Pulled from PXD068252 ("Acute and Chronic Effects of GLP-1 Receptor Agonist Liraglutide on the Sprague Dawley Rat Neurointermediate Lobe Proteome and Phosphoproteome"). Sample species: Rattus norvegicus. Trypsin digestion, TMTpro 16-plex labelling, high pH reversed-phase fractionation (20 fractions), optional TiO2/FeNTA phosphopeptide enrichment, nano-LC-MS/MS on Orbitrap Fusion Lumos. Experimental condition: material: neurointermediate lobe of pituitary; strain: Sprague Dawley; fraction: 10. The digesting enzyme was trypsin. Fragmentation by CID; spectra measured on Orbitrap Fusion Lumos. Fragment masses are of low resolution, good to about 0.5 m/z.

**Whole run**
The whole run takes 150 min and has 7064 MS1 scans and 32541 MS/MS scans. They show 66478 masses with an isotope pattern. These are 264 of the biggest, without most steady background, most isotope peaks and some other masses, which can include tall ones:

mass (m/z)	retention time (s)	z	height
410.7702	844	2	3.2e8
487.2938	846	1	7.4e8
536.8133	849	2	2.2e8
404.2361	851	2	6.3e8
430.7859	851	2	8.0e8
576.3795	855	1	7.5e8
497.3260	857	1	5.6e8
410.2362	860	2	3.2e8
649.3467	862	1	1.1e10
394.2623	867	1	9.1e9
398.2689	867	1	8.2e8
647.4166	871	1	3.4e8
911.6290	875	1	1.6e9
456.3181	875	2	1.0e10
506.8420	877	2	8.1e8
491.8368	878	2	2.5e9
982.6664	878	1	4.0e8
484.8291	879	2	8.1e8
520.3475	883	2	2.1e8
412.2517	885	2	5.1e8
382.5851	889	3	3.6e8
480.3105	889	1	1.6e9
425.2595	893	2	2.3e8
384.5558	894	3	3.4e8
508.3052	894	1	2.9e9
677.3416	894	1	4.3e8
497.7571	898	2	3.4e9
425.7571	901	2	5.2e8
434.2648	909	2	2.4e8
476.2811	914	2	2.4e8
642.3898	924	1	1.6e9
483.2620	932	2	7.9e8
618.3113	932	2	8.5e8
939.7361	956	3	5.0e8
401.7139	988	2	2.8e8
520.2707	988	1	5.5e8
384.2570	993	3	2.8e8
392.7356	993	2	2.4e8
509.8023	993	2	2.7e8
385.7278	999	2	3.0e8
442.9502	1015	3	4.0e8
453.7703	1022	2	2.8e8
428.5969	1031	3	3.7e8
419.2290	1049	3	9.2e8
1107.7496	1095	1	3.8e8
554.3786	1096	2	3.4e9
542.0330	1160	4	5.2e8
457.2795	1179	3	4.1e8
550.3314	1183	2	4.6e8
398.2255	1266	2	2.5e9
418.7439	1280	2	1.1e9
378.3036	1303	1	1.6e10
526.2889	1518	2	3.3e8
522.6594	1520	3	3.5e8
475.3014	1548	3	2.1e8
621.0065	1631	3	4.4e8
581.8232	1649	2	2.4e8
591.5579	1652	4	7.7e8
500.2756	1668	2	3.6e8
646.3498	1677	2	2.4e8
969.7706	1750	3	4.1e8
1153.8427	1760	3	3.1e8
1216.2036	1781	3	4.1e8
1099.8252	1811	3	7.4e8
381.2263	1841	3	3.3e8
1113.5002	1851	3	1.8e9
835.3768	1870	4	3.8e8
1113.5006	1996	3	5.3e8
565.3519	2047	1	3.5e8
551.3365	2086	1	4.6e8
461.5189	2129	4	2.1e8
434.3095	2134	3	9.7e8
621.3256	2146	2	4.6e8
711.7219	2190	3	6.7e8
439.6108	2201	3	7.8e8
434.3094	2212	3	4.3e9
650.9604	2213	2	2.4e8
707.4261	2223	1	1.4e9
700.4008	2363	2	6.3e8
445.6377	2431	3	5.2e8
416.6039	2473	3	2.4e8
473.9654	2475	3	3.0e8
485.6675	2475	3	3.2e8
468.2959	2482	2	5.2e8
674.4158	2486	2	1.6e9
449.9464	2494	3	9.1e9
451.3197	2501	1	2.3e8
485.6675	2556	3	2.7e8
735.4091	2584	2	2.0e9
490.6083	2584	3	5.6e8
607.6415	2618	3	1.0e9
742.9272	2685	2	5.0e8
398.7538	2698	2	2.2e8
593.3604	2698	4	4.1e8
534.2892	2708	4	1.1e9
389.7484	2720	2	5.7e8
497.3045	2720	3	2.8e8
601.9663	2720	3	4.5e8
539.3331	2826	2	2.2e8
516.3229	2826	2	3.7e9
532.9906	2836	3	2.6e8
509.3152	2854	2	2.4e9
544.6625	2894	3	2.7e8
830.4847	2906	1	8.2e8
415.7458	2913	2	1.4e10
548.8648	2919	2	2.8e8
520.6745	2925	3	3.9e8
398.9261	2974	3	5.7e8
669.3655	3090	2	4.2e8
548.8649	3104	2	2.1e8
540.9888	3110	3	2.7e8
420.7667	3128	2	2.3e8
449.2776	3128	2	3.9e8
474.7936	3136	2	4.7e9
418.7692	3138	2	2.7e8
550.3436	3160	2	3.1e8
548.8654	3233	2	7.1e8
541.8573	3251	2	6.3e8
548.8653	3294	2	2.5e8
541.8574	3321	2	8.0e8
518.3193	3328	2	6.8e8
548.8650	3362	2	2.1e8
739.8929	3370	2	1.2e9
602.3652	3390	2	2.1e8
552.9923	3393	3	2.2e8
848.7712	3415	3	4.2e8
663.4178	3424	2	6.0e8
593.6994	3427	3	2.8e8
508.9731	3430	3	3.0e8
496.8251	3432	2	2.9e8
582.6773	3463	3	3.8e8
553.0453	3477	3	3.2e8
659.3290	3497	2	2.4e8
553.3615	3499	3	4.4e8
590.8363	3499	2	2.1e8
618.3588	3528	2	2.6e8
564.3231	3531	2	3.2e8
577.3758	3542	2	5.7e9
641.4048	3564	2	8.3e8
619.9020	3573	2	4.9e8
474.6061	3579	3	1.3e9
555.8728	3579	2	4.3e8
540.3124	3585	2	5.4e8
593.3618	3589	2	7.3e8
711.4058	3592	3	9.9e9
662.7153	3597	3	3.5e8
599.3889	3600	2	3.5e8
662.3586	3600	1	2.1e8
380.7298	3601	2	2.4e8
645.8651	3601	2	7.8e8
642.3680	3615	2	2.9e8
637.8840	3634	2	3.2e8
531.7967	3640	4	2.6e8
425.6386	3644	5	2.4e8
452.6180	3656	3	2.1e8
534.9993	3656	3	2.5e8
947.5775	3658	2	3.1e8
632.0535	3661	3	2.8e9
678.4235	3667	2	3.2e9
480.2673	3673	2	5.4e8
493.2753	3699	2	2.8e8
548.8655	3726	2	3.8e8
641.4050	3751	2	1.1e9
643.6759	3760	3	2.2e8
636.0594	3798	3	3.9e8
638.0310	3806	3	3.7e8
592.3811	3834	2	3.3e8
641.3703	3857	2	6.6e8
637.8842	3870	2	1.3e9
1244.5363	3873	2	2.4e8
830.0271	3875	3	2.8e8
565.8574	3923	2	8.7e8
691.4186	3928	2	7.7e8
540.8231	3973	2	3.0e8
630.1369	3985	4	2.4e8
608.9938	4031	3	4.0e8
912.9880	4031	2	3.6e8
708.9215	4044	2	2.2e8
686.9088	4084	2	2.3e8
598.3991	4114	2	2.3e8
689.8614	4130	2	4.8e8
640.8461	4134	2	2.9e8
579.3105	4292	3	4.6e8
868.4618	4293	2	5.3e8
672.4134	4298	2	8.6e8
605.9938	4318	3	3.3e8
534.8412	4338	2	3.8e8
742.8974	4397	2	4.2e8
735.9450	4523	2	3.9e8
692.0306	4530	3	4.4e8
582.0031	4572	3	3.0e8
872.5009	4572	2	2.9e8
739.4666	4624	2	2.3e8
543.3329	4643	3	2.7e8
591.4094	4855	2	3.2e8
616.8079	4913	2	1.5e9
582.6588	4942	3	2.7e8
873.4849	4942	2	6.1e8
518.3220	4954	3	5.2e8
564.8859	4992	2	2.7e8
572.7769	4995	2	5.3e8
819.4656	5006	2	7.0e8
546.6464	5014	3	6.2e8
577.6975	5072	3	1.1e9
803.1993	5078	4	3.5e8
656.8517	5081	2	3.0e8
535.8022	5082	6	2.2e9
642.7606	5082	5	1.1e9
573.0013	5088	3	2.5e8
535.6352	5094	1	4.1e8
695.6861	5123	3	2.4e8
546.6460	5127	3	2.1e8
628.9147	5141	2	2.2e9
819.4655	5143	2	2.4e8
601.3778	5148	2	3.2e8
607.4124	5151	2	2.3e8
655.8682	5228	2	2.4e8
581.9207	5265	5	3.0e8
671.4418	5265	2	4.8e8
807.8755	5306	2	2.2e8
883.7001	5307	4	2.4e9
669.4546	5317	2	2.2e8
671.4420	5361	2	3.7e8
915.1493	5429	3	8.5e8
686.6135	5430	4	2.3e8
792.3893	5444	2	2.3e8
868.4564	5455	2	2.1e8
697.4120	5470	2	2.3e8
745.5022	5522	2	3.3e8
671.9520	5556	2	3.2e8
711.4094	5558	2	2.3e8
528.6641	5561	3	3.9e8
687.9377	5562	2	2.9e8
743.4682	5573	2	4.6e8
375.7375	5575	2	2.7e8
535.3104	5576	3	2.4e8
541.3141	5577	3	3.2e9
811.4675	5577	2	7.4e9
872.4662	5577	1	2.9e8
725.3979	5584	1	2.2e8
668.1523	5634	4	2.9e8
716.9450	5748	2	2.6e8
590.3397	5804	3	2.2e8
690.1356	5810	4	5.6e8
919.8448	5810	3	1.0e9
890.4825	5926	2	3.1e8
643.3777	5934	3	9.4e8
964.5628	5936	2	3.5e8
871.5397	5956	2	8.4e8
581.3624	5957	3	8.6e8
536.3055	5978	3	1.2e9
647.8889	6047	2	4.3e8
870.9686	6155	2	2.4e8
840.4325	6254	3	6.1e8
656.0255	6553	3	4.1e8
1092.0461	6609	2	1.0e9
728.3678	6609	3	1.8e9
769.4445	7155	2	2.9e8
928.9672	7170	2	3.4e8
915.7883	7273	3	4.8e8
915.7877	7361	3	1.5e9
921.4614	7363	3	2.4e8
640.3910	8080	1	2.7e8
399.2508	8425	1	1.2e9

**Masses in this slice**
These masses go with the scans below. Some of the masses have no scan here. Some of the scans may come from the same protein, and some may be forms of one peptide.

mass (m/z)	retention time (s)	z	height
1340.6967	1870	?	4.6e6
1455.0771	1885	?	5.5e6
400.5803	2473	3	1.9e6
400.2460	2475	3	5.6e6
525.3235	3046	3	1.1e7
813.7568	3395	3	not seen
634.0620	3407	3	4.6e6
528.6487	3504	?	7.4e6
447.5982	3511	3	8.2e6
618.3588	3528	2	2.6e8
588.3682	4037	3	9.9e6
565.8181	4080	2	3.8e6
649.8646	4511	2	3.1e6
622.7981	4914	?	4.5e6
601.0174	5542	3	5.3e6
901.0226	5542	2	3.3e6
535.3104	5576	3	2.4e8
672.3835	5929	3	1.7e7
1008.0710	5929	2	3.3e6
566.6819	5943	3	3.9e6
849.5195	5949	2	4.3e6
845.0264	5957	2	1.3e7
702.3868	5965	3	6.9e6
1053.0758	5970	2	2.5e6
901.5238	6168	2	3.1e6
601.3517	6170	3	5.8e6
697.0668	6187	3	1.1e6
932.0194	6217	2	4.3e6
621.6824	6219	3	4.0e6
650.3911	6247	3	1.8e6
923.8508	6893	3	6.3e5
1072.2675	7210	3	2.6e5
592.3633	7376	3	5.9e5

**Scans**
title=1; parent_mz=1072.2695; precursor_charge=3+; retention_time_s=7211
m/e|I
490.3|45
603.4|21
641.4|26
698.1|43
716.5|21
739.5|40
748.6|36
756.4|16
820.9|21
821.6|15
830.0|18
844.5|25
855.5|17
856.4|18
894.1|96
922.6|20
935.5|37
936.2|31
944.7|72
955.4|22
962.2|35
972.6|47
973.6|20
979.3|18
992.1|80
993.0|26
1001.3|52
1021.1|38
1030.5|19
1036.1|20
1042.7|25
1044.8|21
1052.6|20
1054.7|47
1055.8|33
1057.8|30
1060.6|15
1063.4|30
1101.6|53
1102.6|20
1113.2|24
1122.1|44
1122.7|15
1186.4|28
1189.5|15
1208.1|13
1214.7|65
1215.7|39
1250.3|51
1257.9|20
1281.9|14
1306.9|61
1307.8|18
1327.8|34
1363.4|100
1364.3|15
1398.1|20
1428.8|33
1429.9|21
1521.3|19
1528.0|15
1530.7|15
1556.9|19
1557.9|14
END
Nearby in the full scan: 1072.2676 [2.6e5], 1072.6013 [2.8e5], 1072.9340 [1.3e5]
Peak identities:
m/z 1363.4: b18++
m/z 894.1: b10++
m/z 992.1: b12-H2O++
m/z 944.7: b11++
m/z 1214.7: y10
m/z 1306.9: b17++
m/z 1101.6: y9
m/z 1001.3: b12++
m/z 1250.3: b16++
m/z 972.6: y8
m/z 490.3: y4
m/z 1122.1: b14++
m/z 698.1: b7++
m/z 1215.7: y10 13C
m/z 935.5: b11-H2O++
m/z 748.6: b8++
m/z 1327.8: y11
m/z 1428.8: y12
m/z 1057.8: b13++
m/z 1186.4: b15++
m/z 641.4: b6++
m/z 844.5: y7
m/z 1113.2: b14-H2O++
m/z 603.4: y5
m/z 716.5: y6
m/z 1429.9: y12 13C
m/z 973.6: y8 13C
m/z 1102.6: y9 13C
m/z 1556.9: y13
m/z 1521.3: b21++
m/z 830.0: b9++
m/z 1060.6: y18++
m/z 1557.9: y13 13C
m/z 1281.9: b6
Best match: (+304.21)-DK(+304.21)ENSVLTYQTILEQQILSIDR
Est. probability: 99%
Protein: Protein phosphatase 1L (Ppm1l, A6J5N2)

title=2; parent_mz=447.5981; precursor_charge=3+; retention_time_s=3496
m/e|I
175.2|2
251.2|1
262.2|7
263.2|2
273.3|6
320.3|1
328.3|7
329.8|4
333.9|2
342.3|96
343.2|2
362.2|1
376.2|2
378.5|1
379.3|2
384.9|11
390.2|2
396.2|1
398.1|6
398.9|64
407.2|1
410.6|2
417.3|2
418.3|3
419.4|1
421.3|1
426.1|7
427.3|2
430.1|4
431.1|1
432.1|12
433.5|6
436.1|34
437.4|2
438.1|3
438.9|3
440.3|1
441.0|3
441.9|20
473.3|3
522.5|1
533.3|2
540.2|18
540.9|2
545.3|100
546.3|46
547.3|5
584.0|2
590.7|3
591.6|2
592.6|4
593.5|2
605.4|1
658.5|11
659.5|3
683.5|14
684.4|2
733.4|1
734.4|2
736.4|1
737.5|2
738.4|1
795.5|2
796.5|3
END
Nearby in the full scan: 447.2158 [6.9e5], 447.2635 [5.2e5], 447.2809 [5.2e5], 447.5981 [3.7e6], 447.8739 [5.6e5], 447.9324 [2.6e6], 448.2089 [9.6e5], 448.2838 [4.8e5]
Peak identities:
m/z 545.3: y4
m/z 342.3: b3++
m/z 398.9: b4++
m/z 441.9: prec-H2O+++
m/z 683.5: b3
m/z 658.5: y5
m/z 273.3: y4++
m/z 329.8: y5++
m/z 659.5: y5 13C
m/z 418.3: b1
m/z 796.5: b4
m/z 684.4: b3 13C
m/z 584.0: b7++
m/z 419.4: b1 13C
Best match: (+304.21)-LQHLPC(+57.02)LR
Est. probability: 99%
Protein: Microtubule-associated protein 1S (Map1s, P0C5W1)

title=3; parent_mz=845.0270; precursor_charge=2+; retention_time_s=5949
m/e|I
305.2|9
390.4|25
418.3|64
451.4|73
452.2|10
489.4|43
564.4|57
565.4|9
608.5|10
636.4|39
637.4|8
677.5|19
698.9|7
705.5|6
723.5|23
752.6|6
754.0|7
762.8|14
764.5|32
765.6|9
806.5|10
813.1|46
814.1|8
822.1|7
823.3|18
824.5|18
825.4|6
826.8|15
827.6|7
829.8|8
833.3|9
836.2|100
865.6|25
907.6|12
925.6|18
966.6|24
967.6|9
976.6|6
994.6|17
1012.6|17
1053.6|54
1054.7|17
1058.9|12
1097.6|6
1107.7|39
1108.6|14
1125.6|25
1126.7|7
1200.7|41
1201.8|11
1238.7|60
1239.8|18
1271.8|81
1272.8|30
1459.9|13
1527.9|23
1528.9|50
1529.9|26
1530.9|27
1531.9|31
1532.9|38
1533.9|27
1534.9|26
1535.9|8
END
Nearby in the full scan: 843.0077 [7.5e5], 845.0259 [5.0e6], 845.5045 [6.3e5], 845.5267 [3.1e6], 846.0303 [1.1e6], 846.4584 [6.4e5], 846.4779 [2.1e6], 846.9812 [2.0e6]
Peak identities:
m/z 836.2: prec-H2O++
m/z 1271.8: y9
m/z 451.4: y1
m/z 418.3: b1
m/z 1238.7: b9
m/z 564.4: y2
m/z 1053.6: y7
m/z 489.4: b2
m/z 1200.7: y8
m/z 1107.7: b8-H2O
m/z 636.4: b3
m/z 764.5: y4
m/z 1272.8: y9 13C
m/z 1125.6: b8
m/z 865.6: y5
m/z 390.4: a1
m/z 966.6: y6
m/z 723.5: b4
m/z 677.5: y3
m/z 1239.8: b9 13C
m/z 925.6: b6
m/z 1012.6: b7
m/z 1054.7: y7 13C
m/z 994.6: b7-H2O
m/z 1108.6: b8-H2O 13C
m/z 907.6: b6-H2O
m/z 1201.8: y8 13C
m/z 806.5: b5-H2O
m/z 452.2: y1 13C
m/z 608.5: a3
m/z 967.6: y6 13C
m/z 765.6: y4 13C
m/z 565.4: y2 13C
m/z 637.4: b3 13C
m/z 1126.7: b8 13C
m/z 1097.6: a8
m/z 705.5: b4-H2O
Best match: (+304.21)-IAFSTTSLLK(+304.21)
Est. probability: 99%
Protein: Acyl-CoA thioesterase 9 (Acot9, F7ETS0)

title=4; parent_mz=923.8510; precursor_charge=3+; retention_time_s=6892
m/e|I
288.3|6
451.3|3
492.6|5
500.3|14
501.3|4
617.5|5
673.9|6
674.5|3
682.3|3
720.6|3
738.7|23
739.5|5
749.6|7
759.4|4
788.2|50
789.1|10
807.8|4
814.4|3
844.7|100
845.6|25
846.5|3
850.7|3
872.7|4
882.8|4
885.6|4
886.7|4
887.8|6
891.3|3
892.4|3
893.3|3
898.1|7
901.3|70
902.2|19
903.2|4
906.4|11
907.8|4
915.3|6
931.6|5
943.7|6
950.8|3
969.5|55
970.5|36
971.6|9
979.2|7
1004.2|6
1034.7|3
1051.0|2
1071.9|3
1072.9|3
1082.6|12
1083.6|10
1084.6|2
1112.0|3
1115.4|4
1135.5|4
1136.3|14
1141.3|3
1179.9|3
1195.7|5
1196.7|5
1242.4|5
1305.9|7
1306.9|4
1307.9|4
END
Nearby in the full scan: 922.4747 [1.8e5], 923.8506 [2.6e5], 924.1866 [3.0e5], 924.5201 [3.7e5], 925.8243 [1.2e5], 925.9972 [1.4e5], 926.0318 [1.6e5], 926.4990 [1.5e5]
Peak identities:
m/z 844.7: b9++
m/z 901.3: b10++
m/z 969.5: y9
m/z 788.2: b8++
m/z 970.5: y9 13C
m/z 738.7: b7++
m/z 500.3: y4
m/z 1082.6: y10
m/z 1083.6: y10 13C
m/z 288.3: y2
m/z 1195.7: y11
m/z 759.4: y7
m/z 501.3: y4 13C
m/z 872.7: y8
m/z 1034.7: b13++
Best match: (+304.21)-MK(+304.21)DSYIEVLLPLGSDPDLR
Est. probability: 99%
Protein: Acyl-CoA thioesterase 9 (Acot9, F7ETS0)

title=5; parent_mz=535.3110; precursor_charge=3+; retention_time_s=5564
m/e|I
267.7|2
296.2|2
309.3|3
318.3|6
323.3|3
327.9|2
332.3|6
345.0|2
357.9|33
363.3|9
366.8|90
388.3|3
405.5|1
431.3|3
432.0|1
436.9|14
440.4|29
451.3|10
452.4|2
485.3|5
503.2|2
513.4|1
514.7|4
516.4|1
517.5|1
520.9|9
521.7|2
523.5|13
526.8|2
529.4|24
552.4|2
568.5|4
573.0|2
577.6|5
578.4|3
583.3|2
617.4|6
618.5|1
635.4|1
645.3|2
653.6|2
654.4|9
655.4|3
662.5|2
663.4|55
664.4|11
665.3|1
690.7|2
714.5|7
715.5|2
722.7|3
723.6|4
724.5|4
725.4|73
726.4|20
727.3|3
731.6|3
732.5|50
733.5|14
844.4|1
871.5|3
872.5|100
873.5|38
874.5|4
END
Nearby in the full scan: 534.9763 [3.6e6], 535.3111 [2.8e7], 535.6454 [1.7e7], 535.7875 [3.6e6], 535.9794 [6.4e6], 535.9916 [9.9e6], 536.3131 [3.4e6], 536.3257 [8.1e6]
Peak identities:
m/z 872.5: b4
m/z 366.8: y4++
m/z 725.4: b3
m/z 732.5: y4
m/z 873.5: b4 13C
m/z 357.9: y4-H2O++
m/z 440.4: y5++
m/z 726.4: b3 13C
m/z 733.5: y4 13C
m/z 436.9: b4++
m/z 451.3: y1
m/z 363.3: b3++
m/z 617.4: y3-H2O
m/z 485.3: b5++
m/z 618.5: y3-H2O 13C
Best match: (+304.21)-FLC(+57.02)FPSPK(+304.21)
Est. probability: 50%
Could also be: (+304.21)-FLC(+57.02)FSPPK(+304.21) (25%)

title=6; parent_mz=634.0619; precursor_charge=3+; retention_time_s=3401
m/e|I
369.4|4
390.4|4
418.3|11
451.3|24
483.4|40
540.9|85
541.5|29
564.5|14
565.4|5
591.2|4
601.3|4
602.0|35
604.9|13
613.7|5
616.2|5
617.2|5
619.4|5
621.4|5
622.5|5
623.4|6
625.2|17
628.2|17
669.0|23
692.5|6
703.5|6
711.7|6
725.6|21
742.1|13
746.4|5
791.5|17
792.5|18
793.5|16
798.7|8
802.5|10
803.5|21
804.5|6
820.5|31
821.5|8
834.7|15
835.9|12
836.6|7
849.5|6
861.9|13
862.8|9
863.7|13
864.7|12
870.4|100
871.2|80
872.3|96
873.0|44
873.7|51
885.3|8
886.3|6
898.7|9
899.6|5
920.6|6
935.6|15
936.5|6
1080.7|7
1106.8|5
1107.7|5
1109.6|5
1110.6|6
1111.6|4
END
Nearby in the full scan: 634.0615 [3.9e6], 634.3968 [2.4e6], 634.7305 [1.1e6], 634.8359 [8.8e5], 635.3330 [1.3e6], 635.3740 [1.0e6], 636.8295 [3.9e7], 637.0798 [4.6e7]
Peak identities:
m/z 540.9: b4++
m/z 483.4: b3++
m/z 820.5: y4
m/z 451.3: y1
m/z 669.0: b6++
m/z 803.5: y4-NH3
m/z 725.6: b7++
m/z 628.2: prec-H2O+++
m/z 935.6: y5
m/z 564.5: y2
m/z 604.9: b5++
m/z 742.1: y7++
m/z 418.3: b1
m/z 821.5: y4 13C
m/z 1080.7: b4
m/z 692.5: y3
m/z 936.5: y5 13C
m/z 804.5: y4-NH3 13C
m/z 565.4: y2 13C
m/z 390.4: a1
Best match: (+304.21)-IK(+304.21)DDQQLK(+304.21)
Est. probability: 99%
Protein: Synaptotagmin-like protein 2 (Sytl2, A0A8I6AM63)

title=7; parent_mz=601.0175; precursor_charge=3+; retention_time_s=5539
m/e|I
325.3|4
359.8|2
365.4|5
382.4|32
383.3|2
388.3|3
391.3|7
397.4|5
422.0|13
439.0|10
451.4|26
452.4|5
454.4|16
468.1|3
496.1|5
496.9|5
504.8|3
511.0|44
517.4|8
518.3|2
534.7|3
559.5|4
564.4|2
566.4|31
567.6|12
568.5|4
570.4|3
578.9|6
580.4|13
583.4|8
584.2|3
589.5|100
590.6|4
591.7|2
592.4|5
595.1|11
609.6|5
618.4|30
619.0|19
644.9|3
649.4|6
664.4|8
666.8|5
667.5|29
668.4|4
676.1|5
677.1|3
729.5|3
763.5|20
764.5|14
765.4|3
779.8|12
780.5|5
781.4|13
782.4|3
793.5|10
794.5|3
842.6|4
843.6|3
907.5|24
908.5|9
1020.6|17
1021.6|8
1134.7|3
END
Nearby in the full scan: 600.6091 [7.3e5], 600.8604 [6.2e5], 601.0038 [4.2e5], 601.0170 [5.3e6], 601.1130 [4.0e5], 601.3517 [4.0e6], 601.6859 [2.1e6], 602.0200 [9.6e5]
Peak identities:
m/z 511.0: b6++
m/z 566.4: y2
m/z 618.4: b8++
m/z 451.4: y1
m/z 907.5: b5
m/z 763.5: y4-H2O
m/z 1020.6: b6
m/z 454.4: b5++
m/z 781.4: y4
m/z 595.1: prec-H2O+++
m/z 793.5: b4
m/z 439.0: y5-H2O++
m/z 908.5: b5 13C
m/z 517.4: b2
m/z 664.4: b3
m/z 1021.6: b6 13C
m/z 391.3: y4++
m/z 649.4: y3-H2O
m/z 676.1: b9++
m/z 452.4: y1 13C
m/z 1134.7: b7
m/z 794.5: b4 13C
m/z 782.4: y4 13C
m/z 504.8: y6++
m/z 518.3: b2 13C
Best match: (+304.21)-LVFENLNTDK(+304.21)
Est. probability: 99%
Protein: RCG26937 (rCG_26937, A6HLR5)

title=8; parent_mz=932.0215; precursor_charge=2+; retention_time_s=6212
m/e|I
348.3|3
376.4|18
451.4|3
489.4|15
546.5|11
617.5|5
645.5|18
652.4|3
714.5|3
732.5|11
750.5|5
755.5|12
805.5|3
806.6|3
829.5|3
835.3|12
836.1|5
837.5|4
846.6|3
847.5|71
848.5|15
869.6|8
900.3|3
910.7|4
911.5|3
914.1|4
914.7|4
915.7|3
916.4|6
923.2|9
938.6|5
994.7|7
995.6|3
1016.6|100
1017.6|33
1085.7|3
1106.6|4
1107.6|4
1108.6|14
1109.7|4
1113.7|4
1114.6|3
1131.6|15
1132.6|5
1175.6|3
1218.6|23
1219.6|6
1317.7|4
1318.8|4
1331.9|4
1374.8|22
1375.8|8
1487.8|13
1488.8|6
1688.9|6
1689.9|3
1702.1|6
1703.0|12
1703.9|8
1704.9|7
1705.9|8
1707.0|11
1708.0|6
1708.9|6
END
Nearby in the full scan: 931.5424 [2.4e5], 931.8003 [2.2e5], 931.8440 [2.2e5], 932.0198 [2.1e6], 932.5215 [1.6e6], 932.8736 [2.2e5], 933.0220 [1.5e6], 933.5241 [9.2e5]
Peak identities:
m/z 1016.6: y8
m/z 847.5: b6
m/z 1017.6: y8 13C
m/z 1218.6: y10
m/z 1374.8: y12
m/z 376.4: b1
m/z 645.5: b4
m/z 489.4: b2
m/z 1131.6: y9
m/z 848.5: b6 13C
m/z 1108.6: b8
m/z 1487.8: y13
m/z 755.5: y6
m/z 546.5: b3
m/z 732.5: b5
m/z 923.2: prec-H2O++
m/z 1375.8: y12 13C
m/z 869.6: y7
m/z 994.7: b7
m/z 1219.6: y10 13C
m/z 1488.8: y13 13C
m/z 1688.9: b13
m/z 617.5: a4
m/z 1132.6: y9 13C
m/z 1318.8: b10
m/z 1317.7: y11
m/z 1113.7: y9-H2O
m/z 1109.7: b8 13C
m/z 348.3: a1
m/z 829.5: b6-H2O
m/z 995.6: b7 13C
m/z 714.5: b5-H2O
m/z 1689.9: b13 13C
Best match: (+304.21)-AIGVSN(+0.98)FNPLQIER
Est. probability: 99%
Protein: Aldo-keto reductase family 1 member B1 (Akr1b1, P07943)

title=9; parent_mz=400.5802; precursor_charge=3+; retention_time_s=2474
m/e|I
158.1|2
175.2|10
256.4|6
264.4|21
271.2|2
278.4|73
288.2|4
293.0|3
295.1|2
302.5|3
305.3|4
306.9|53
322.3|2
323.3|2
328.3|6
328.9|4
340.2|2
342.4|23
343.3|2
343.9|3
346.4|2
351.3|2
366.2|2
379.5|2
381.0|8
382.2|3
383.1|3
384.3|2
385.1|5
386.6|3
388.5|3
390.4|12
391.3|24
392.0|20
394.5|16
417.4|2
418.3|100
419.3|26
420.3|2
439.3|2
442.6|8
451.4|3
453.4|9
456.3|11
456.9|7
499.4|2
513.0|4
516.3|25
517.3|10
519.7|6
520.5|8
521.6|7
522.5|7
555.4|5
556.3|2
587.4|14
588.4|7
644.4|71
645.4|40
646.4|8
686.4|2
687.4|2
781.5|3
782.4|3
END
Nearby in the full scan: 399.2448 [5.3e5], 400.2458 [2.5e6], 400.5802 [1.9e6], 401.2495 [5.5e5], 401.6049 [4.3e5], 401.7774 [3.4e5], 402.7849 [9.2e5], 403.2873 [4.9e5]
Peak identities:
m/z 418.3: b1
m/z 278.4: b2++
m/z 644.4: y6
m/z 306.9: b3++
m/z 419.3: b1 13C
m/z 516.3: y4
m/z 391.3: y7++
m/z 342.4: b4++
m/z 394.5: prec-H2O+++
m/z 587.4: y5
m/z 390.4: a1
m/z 456.3: b6++
m/z 175.2: y1
m/z 517.3: y4 13C
m/z 555.4: b2
m/z 513.0: b7++
m/z 288.2: y2
m/z 781.5: y7
m/z 556.3: b2 13C
m/z 158.1: y1-NH3
Best match: (+304.21)-IHGADIIR isolated at M+1
Est. probability: 99%
Protein: Synaptotagmin-like protein 2 (Sytl2, A0A8I6AM63)

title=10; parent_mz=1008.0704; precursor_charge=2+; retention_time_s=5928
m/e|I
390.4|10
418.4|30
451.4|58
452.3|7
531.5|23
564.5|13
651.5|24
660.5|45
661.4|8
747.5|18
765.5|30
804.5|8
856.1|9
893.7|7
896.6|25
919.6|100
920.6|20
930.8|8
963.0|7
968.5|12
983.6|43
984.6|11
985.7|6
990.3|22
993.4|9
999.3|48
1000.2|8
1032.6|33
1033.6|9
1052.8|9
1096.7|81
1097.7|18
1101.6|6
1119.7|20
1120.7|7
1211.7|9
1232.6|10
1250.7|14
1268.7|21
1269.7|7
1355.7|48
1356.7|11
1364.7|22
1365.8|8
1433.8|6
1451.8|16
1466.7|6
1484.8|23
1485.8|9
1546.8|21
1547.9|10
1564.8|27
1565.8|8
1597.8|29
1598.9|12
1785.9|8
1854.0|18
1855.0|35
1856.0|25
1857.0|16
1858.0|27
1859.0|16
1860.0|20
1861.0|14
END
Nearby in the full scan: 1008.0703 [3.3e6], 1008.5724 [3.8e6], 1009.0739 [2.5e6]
Peak identities:
m/z 919.6: b6
m/z 1096.7: y7
m/z 451.4: y1
m/z 999.3: prec-H2O++
m/z 1355.7: y10
m/z 660.5: b3
m/z 983.6: y6
m/z 1032.6: b7
m/z 765.5: y4
m/z 418.4: b1
m/z 1597.8: y12
m/z 1564.8: b12
m/z 896.6: y5
m/z 651.5: y3
m/z 1484.8: y11
m/z 531.5: b2
m/z 1364.7: b10
m/z 1268.7: y9
m/z 1546.8: b12-H2O
m/z 920.6: b6 13C
m/z 1119.7: b8
m/z 1097.7: y7 13C
m/z 747.5: b4
m/z 1451.8: b11
m/z 1250.7: b9
m/z 564.5: y2
m/z 1598.9: y12 13C
m/z 1356.7: y10 13C
m/z 984.6: y6 13C
m/z 390.4: a1
m/z 1232.6: b9-H2O
m/z 1033.6: b7 13C
m/z 1485.8: y11 13C
m/z 1211.7: y8
m/z 661.4: b3 13C
m/z 1565.8: b12 13C
m/z 804.5: b5
m/z 1365.8: b10 13C
m/z 1120.7: b8 13C
m/z 1269.7: y9 13C
m/z 452.3: y1 13C
m/z 1466.7: y11-H2O
m/z 1101.6: b8-H2O
m/z 1433.8: b11-H2O
Best match: (+304.21)-LLESGDLSMNSIK(+304.21)
Est. probability: 99%
Protein: AP-3 complex subunit delta-1 (Ap3d1, F7F0K5)

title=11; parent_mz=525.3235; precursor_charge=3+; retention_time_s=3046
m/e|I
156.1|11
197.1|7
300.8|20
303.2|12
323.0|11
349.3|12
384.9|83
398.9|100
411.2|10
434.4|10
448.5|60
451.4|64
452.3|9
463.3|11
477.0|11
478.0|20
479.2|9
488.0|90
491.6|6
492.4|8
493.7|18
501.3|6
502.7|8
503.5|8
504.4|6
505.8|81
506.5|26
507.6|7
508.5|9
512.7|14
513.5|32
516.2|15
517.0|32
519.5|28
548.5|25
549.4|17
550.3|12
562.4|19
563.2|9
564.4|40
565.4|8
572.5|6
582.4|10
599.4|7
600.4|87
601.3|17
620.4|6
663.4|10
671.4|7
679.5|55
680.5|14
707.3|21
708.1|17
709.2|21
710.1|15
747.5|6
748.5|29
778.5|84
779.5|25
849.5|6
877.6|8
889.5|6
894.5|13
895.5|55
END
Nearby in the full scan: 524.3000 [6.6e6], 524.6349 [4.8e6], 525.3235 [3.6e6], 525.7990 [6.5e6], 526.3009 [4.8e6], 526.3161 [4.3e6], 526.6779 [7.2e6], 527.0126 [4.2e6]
Peak identities:
m/z 398.9: b5++
m/z 488.0: y6++
m/z 600.4: b3
m/z 778.5: y4
m/z 505.8: b7++
m/z 451.4: y1
m/z 448.5: b6++
m/z 895.5: b6
m/z 679.5: y3
m/z 564.4: y2
m/z 519.5: prec-H2O+++
m/z 779.5: y4 13C
m/z 300.8: b3++
m/z 562.4: b8++
m/z 601.3: b3 13C
m/z 680.5: y3 13C
m/z 349.3: b4++
m/z 463.3: b2
m/z 582.4: b3-H2O
m/z 452.3: y1 13C
m/z 565.4: y2 13C
m/z 572.5: a3
Best match: (+304.21)-ASHPVVDLK(+304.21)
Est. probability: 99%
Protein: Interleukin-6 receptor subunit beta (Il6st, P40190)

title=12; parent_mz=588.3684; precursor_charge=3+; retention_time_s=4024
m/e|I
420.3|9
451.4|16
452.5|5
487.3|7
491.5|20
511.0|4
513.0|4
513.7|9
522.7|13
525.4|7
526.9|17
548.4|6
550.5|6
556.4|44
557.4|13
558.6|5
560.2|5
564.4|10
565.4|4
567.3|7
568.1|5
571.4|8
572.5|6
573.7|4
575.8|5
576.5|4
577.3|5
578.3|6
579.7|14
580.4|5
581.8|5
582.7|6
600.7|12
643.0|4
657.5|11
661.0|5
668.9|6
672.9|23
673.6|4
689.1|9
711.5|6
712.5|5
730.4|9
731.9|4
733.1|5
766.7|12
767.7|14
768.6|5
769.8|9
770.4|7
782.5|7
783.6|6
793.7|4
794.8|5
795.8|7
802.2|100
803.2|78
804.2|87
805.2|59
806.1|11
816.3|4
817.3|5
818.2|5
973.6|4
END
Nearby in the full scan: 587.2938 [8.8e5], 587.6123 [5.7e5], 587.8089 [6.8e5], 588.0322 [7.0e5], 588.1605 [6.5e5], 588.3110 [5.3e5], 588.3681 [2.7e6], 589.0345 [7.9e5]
Peak identities:
m/z 672.9: y6++
m/z 491.5: b3++
m/z 526.9: b4++
m/z 451.4: y1
m/z 600.7: b5++
m/z 564.4: y2
m/z 420.3: b1
m/z 782.5: y4
m/z 711.5: y3
m/z 452.5: y1 13C
m/z 565.4: y2 13C
Best match: (+304.21)-DK(+304.21)EAFIK(+304.21)
Est. probability: 90%
Protein: Malic enzyme (Me3, A0A0G2K4C6)

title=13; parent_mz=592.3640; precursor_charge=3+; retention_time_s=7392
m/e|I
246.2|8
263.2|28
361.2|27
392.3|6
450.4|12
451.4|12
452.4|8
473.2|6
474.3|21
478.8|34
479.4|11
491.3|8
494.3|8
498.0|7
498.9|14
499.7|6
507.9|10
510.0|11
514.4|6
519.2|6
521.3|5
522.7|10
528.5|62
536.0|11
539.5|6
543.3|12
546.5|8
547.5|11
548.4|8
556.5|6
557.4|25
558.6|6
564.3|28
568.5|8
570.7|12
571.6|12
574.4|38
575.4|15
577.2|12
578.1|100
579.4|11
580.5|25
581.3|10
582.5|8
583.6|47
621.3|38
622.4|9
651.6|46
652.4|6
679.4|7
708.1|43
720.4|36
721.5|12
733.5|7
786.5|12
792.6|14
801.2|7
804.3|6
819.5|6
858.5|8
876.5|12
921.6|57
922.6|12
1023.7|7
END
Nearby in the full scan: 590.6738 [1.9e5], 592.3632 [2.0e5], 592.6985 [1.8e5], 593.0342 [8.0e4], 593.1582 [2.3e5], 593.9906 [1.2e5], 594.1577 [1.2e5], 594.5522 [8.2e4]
Peak identities:
m/z 578.1: b9++
m/z 528.5: b8++
m/z 651.6: b10++
m/z 708.1: b11++
m/z 621.3: y5
m/z 720.4: y6
m/z 478.8: b7++
m/z 361.2: y3
m/z 474.3: y4
m/z 876.5: y8
m/z 786.5: b5
m/z 721.5: y6 13C
m/z 579.4: y11++
m/z 622.4: y5 13C
m/z 246.2: y2
m/z 801.2: b13++
m/z 679.4: y13++
m/z 819.5: y7
Best match: (+304.21)-LLSPALGVVFLN(+0.98)AR
Est. probability: 85%
Protein: Microtubule-associated protein 1S (Map1s, P0C5W1)

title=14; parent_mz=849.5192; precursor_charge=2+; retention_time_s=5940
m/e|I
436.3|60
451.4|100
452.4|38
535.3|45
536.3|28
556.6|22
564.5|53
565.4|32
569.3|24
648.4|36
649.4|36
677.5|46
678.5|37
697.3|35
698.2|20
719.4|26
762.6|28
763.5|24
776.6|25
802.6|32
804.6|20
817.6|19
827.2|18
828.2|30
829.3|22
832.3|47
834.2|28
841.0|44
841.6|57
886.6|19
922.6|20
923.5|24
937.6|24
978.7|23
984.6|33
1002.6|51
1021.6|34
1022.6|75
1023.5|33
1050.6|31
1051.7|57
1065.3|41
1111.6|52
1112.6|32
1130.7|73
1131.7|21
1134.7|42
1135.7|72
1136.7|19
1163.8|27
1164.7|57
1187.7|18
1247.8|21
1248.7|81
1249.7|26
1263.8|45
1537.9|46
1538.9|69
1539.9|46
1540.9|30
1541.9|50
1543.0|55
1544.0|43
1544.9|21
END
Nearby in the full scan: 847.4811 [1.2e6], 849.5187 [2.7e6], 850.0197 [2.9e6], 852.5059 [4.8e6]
Peak identities:
m/z 451.4: y1
m/z 436.3: b1
m/z 564.5: y2
m/z 677.5: y3
m/z 535.3: b2
m/z 1134.7: b7
m/z 452.4: y1 13C
m/z 648.4: b3
m/z 1021.6: b6
m/z 1050.6: y6
m/z 762.6: b4
m/z 1163.8: y7
m/z 776.6: y4
m/z 1247.8: b8
m/z 922.6: b5
Best match: (+304.21)-MVINC(+57.02)VLLK(+304.21)
Est. probability: 99%
Protein: Sodium channel protein type 7 subunit alpha (Scn7a, F1LQQ7)

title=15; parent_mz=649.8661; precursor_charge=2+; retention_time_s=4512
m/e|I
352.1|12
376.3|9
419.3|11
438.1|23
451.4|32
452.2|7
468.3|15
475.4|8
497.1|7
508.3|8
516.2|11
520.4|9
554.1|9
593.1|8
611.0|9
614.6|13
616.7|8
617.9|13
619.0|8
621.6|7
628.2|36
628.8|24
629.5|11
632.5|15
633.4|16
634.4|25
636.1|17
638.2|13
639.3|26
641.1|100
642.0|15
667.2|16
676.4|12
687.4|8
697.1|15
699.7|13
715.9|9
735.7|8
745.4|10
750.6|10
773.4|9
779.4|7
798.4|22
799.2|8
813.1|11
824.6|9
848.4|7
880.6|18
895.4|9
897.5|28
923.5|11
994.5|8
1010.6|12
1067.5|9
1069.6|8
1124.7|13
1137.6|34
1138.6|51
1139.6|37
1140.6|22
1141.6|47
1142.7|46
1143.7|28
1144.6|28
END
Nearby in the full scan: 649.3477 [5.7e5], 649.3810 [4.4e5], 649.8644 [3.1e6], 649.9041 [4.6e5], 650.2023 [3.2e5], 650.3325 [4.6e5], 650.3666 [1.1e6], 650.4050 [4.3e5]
Peak identities:
m/z 641.1: prec-H2O++
m/z 897.5: b5
m/z 639.3: a3
m/z 798.4: b4
m/z 880.6: y7
m/z 667.2: b3
m/z 632.5: y5
m/z 1124.7: b7
m/z 1010.6: b6
m/z 419.3: b1
m/z 520.4: b2
m/z 779.4: y6
Best match: (+304.21)-NTFMVLNR
Est. probability: 99%
Protein: Sodium channel protein type 7 subunit alpha (Scn7a, F1LQQ7)

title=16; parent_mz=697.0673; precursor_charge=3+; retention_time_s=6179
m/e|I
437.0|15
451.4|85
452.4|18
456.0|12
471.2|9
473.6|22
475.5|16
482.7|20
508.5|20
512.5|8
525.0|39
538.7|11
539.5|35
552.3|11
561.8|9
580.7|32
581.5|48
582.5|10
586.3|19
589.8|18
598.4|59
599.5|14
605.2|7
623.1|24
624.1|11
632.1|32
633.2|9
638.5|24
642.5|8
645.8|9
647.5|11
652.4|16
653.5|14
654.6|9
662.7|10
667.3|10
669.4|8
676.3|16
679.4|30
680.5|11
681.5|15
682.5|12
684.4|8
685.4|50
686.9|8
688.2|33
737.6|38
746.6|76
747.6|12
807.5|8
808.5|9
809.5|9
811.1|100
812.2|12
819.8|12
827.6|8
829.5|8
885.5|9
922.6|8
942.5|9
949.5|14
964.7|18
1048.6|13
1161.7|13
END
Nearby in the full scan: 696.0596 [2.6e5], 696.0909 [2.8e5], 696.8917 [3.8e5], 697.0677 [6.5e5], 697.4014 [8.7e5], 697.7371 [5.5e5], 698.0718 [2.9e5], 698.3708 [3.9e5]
Peak identities:
m/z 451.4: y1
m/z 746.6: b11++
m/z 598.4: y2
m/z 581.5: b8++
m/z 525.0: b7++
m/z 737.6: b11-H2O++
m/z 632.1: b9++
m/z 623.1: b9-H2O++
m/z 475.5: b6++
m/z 599.5: y2 13C
m/z 949.5: b6
m/z 1161.7: b8
m/z 1048.6: b7
m/z 809.5: y4-H2O
m/z 827.6: y4
m/z 686.9: b10-H2O++
Best match: (+304.21)-FPEDGVVITQTFK(+304.21)
Est. probability: 99%
Protein: Membrane-bound transcription factor site-1 protease (Mbtps1, Q9WTZ3)

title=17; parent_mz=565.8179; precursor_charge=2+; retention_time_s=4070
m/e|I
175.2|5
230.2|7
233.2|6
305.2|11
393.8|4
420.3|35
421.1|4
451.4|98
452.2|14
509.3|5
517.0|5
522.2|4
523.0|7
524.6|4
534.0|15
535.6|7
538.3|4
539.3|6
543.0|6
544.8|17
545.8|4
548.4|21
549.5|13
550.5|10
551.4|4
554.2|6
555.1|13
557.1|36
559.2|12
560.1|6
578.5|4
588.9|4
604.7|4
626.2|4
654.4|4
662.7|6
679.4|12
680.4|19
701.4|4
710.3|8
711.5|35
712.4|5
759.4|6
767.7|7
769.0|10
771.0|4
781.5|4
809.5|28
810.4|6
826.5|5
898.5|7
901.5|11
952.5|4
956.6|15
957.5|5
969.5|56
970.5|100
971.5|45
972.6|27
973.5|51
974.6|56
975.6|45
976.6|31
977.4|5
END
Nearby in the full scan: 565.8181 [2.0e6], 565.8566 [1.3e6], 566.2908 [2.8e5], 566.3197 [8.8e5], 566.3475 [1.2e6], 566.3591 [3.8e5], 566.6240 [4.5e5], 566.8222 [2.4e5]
Peak identities:
m/z 557.1: prec-H2O++
m/z 809.5: b6
m/z 956.6: b7
m/z 679.4: y7
m/z 305.2: y2-NH3
m/z 710.3: b5
m/z 810.4: b6 13C
m/z 175.2: y1
m/z 509.3: b2
m/z 957.5: b7 13C
m/z 578.5: b3-H2O
m/z 781.5: a6
Best match: (+304.21)-FGSGGVFR
Est. probability: 90%
Protein: Keratin, type I cytoskeletal 19 (Krt19, Q63279) (or a close relative)

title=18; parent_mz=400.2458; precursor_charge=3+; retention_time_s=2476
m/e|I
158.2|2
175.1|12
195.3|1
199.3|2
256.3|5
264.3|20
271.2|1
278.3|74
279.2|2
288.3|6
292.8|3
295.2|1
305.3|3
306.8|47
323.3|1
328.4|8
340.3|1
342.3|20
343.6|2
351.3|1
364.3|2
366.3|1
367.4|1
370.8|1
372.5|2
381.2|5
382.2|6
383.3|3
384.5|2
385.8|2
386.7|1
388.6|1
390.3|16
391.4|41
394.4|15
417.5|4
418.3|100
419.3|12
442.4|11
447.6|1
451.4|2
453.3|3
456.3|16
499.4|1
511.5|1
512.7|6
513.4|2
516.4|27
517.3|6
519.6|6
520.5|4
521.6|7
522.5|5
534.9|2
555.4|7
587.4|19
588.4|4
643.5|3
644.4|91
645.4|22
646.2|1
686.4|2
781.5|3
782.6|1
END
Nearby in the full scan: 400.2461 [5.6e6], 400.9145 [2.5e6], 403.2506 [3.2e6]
Peak identities:
m/z 418.3: b1
m/z 644.4: y6
m/z 278.3: b2++
m/z 306.8: b3++
m/z 391.4: y7++
m/z 516.4: y4
m/z 645.4: y6 13C
m/z 342.3: b4++
m/z 587.4: y5
m/z 390.3: a1
m/z 456.3: b6++
m/z 394.4: prec-H2O+++
m/z 175.1: y1
m/z 419.3: b1 13C
m/z 555.4: b2
m/z 288.3: y2
m/z 517.3: y4 13C
m/z 588.4: y5 13C
m/z 781.5: y7
m/z 158.2: y1-NH3
m/z 782.6: y7 13C
Best match: (+304.21)-IHGADIIR
Est. probability: 99%
Protein: Synaptotagmin-like protein 2 (Sytl2, A0A8I6AM63)

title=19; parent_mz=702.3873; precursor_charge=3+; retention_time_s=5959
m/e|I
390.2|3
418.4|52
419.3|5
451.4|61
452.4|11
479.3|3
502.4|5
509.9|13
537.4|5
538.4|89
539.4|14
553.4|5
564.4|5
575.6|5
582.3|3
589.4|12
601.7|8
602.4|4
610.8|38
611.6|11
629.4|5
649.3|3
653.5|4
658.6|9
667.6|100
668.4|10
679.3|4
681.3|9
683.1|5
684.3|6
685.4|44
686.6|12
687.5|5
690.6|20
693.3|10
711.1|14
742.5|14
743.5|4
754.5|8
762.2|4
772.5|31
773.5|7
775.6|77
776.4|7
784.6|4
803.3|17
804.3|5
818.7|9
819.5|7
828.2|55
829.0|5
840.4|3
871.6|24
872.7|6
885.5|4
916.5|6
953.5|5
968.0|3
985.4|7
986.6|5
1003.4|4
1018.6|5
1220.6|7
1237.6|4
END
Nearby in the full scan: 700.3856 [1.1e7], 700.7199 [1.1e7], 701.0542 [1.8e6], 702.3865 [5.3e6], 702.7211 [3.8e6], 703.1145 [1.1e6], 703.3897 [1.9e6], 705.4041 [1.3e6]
Peak identities:
m/z 667.6: b9++
m/z 538.4: y2
m/z 775.6: b11-H2O++
m/z 451.4: y1
m/z 828.2: b12++
m/z 418.4: b1
m/z 685.4: y3
m/z 610.8: b8++
m/z 772.5: y4
m/z 871.6: b5
m/z 539.4: y2 13C
m/z 711.1: b10++
m/z 742.5: b4
m/z 509.9: b6++
m/z 686.6: y3 13C
m/z 452.4: y1 13C
m/z 658.6: b9-H2O++
m/z 754.5: y4-H2O
m/z 1220.6: b8
m/z 773.5: y4 13C
m/z 872.7: b5 13C
m/z 553.4: b7++
m/z 419.3: b1 13C
m/z 1018.6: b6
m/z 629.4: b3
m/z 784.6: b11++
m/z 885.5: y5
m/z 743.5: b4 13C
Best match: (+304.21)-IPNIEM(+15.99)SDLSFSK(+304.21)
Est. probability: 99%
Protein: Beta-2-microglobulin (B2m, P07151)

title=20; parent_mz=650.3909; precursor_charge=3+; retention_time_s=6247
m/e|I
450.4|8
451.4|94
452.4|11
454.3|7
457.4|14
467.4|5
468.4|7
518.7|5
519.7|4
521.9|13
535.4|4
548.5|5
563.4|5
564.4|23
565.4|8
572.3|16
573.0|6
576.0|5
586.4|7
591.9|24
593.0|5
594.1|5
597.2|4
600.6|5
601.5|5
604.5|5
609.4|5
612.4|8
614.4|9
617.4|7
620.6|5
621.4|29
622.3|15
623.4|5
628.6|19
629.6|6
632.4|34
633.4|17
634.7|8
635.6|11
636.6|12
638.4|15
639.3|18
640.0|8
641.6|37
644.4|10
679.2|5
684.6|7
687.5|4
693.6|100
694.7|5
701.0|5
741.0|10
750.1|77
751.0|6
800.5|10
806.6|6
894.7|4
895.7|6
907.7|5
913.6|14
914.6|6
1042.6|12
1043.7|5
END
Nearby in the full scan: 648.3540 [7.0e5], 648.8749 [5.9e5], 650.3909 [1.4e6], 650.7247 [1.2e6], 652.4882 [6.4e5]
Peak identities:
m/z 693.6: b11++
m/z 451.4: y1
m/z 750.1: b12++
m/z 621.4: y3
m/z 591.9: b9-H2O++
m/z 564.4: y2
m/z 572.3: b3 or b8++
m/z 622.3: y3 13C
m/z 457.4: b6++
m/z 913.6: b6
m/z 521.9: b7++
m/z 1042.6: b7
m/z 452.4: y1 13C
m/z 741.0: b12-H2O++
m/z 800.5: b5
m/z 644.4: prec-H2O+++
m/z 565.4: y2 13C
m/z 454.3: y6++
m/z 914.6: b6 13C
m/z 806.6: y5
m/z 907.7: y6
m/z 1043.7: b7 13C
m/z 687.5: b4
Best match: (+304.21)-GPLDLIETGQGLK(+304.21)
Est. probability: 99%
Protein: Pleckstrin homology-like domain, family B, member 1 (Phldb1, A0ABK0LXJ5)

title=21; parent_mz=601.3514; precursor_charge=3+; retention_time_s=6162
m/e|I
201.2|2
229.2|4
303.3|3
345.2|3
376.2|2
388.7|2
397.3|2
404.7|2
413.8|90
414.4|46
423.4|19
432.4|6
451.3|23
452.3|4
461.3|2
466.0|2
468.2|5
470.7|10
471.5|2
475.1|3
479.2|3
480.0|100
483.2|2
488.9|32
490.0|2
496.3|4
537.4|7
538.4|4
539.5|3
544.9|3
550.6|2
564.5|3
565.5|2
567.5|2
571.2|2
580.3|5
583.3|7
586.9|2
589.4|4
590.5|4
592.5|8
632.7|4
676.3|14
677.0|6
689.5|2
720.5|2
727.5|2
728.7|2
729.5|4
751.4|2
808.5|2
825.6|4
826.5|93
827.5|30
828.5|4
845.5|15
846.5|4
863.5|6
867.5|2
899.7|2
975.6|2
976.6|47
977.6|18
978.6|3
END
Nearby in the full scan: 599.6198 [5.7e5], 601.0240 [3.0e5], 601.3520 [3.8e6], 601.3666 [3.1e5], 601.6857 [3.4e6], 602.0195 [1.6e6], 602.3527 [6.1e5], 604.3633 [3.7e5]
Peak identities:
m/z 480.0: b7-H2O++
m/z 826.5: y4
m/z 413.8: y4++
m/z 976.6: b7
m/z 488.9: b7++
m/z 827.5: y4 13C
m/z 451.3: y1
m/z 423.4: b6-H2O++
m/z 977.6: b7 13C
m/z 845.5: b6-H2O
m/z 676.3: b10++
m/z 470.7: y5++
m/z 537.4: b8++
m/z 863.5: b6
m/z 432.4: b6++
m/z 846.5: b6-H2O 13C
m/z 729.5: y3
m/z 452.3: y1 13C
m/z 479.2: b2
m/z 689.5: b4
m/z 808.5: y4-H2O
Best match: (+304.21)-SSPLSSLPMFK(+304.21)
Est. probability: 98%
Protein: Sodium channel protein type 7 subunit alpha (Scn7a, F1LQQ7)

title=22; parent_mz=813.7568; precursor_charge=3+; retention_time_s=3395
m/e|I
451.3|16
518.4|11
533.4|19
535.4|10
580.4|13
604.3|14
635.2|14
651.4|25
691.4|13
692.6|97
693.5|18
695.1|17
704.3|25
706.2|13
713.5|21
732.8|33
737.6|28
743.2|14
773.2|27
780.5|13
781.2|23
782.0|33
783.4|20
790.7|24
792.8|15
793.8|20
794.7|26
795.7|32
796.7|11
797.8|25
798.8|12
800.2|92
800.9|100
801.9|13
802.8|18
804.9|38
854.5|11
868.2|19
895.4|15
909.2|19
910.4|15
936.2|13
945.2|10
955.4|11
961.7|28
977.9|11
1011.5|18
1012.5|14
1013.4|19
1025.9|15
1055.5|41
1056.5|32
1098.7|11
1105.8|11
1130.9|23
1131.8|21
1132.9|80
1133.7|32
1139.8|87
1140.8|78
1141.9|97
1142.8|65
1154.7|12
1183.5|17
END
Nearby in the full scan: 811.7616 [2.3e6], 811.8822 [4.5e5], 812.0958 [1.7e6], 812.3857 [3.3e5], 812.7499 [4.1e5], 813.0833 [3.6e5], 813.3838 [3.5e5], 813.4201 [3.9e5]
Peak identities:
m/z 692.6: b6++
m/z 1139.8: b4
m/z 1132.9: b14++
m/z 1140.8: b4 13C
m/z 1055.5: y9
m/z 1056.5: y9 13C
m/z 704.3: y6
m/z 868.2: b9++
m/z 1025.9: b12++
m/z 743.2: b7++
m/z 518.4: y4
Best match: (+304.21)-LK(+304.21)EC(+57.02)EDTHLGEEVDR isolated at M+1
Est. probability: 98%
Protein: Nardilysin (Nrdc, P47245)

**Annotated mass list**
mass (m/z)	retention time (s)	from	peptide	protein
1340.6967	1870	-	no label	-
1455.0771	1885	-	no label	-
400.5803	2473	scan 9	(+304.21)-IHGADIIR isolated at M+1	Sytl2
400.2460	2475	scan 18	(+304.21)-IHGADIIR	Sytl2
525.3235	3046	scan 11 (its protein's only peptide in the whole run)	(+304.21)-ASHPVVDLK(+304.21)	Il6st (rests on one peptide)
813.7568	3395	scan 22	(+304.21)-LK(+304.21)EC(+57.02)EDTHLGEEVDR isolated at M+1	Nrdc
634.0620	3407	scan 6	(+304.21)-IK(+304.21)DDQQLK(+304.21)	Sytl2
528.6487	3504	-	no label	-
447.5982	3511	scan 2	(+304.21)-LQHLPC(+57.02)LR	Map1s
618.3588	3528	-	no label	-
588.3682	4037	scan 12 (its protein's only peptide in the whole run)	(+304.21)-DK(+304.21)EAFIK(+304.21)	Me3 (rests on one peptide)
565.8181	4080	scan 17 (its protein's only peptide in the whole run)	(+304.21)-FGSGGVFR	Krt19 (or a close relative) (rests on one peptide)
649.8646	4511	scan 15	(+304.21)-NTFMVLNR	Scn7a
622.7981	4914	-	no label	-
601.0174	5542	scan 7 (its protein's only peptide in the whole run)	(+304.21)-LVFENLNTDK(+304.21)	RCG26937 (A6HLR5) (rests on one peptide)
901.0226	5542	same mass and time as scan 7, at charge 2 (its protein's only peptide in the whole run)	(+304.21)-LVFENLNTDK(+304.21)	RCG26937 (A6HLR5) (rests on one peptide)
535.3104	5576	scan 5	(+304.21)-FLC(+57.02)FPSPK(+304.21) (uncertain)	-
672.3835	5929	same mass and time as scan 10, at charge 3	(+304.21)-LLESGDLSMNSIK(+304.21)	Ap3d1
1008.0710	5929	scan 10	(+304.21)-LLESGDLSMNSIK(+304.21)	Ap3d1
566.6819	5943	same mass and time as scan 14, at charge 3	(+304.21)-MVINC(+57.02)VLLK(+304.21)	Scn7a
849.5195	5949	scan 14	(+304.21)-MVINC(+57.02)VLLK(+304.21)	Scn7a
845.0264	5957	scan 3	(+304.21)-IAFSTTSLLK(+304.21)	Acot9
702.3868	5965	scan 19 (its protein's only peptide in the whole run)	(+304.21)-IPNIEM(+15.99)SDLSFSK(+304.21)	B2m (rests on one peptide)
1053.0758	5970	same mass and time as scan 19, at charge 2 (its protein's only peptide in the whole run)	(+304.21)-IPNIEM(+15.99)SDLSFSK(+304.21)	B2m (rests on one peptide)
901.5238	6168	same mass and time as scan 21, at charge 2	(+304.21)-SSPLSSLPMFK(+304.21)	Scn7a
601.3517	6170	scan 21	(+304.21)-SSPLSSLPMFK(+304.21)	Scn7a
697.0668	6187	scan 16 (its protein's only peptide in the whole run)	(+304.21)-FPEDGVVITQTFK(+304.21)	Mbtps1 (rests on one peptide)
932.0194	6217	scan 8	(+304.21)-AIGVSN(+0.98)FNPLQIER	Akr1b1
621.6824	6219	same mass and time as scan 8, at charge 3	(+304.21)-AIGVSN(+0.98)FNPLQIER	Akr1b1
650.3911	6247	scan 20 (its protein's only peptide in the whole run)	(+304.21)-GPLDLIETGQGLK(+304.21)	Phldb1 (rests on one peptide)
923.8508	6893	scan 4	(+304.21)-MK(+304.21)DSYIEVLLPLGSDPDLR	Acot9
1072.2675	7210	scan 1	(+304.21)-DK(+304.21)ENSVLTYQTILEQQILSIDR	Ppm1l
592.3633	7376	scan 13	(+304.21)-LLSPALGVVFLN(+0.98)AR	Map1s

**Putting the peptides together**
- Scans 2 and 13: 2 peptides of Microtubule-associated protein 1S (Map1s, P0C5W1). These scans cover residues 322-335 and 438-445 of its 972 residues.
- Scans 3 and 4: 2 peptides of Acyl-CoA thioesterase 9 (Acot9, F7ETS0). These scans cover residues 82-100 and 247-256 of its 445 residues.
- Scans 6, 9 and 18: 2 peptides of Synaptotagmin-like protein 2 (Sytl2, A0A8I6AM63). These scans cover residues 40-47 and 66-73 of its 2155 residues.
- Scans 14, 15 and 21: 3 peptides of Sodium channel protein type 7 subunit alpha (Scn7a, F1LQQ7). These scans cover residues 78-85, 196-206 and 755-763 of its 1680 residues.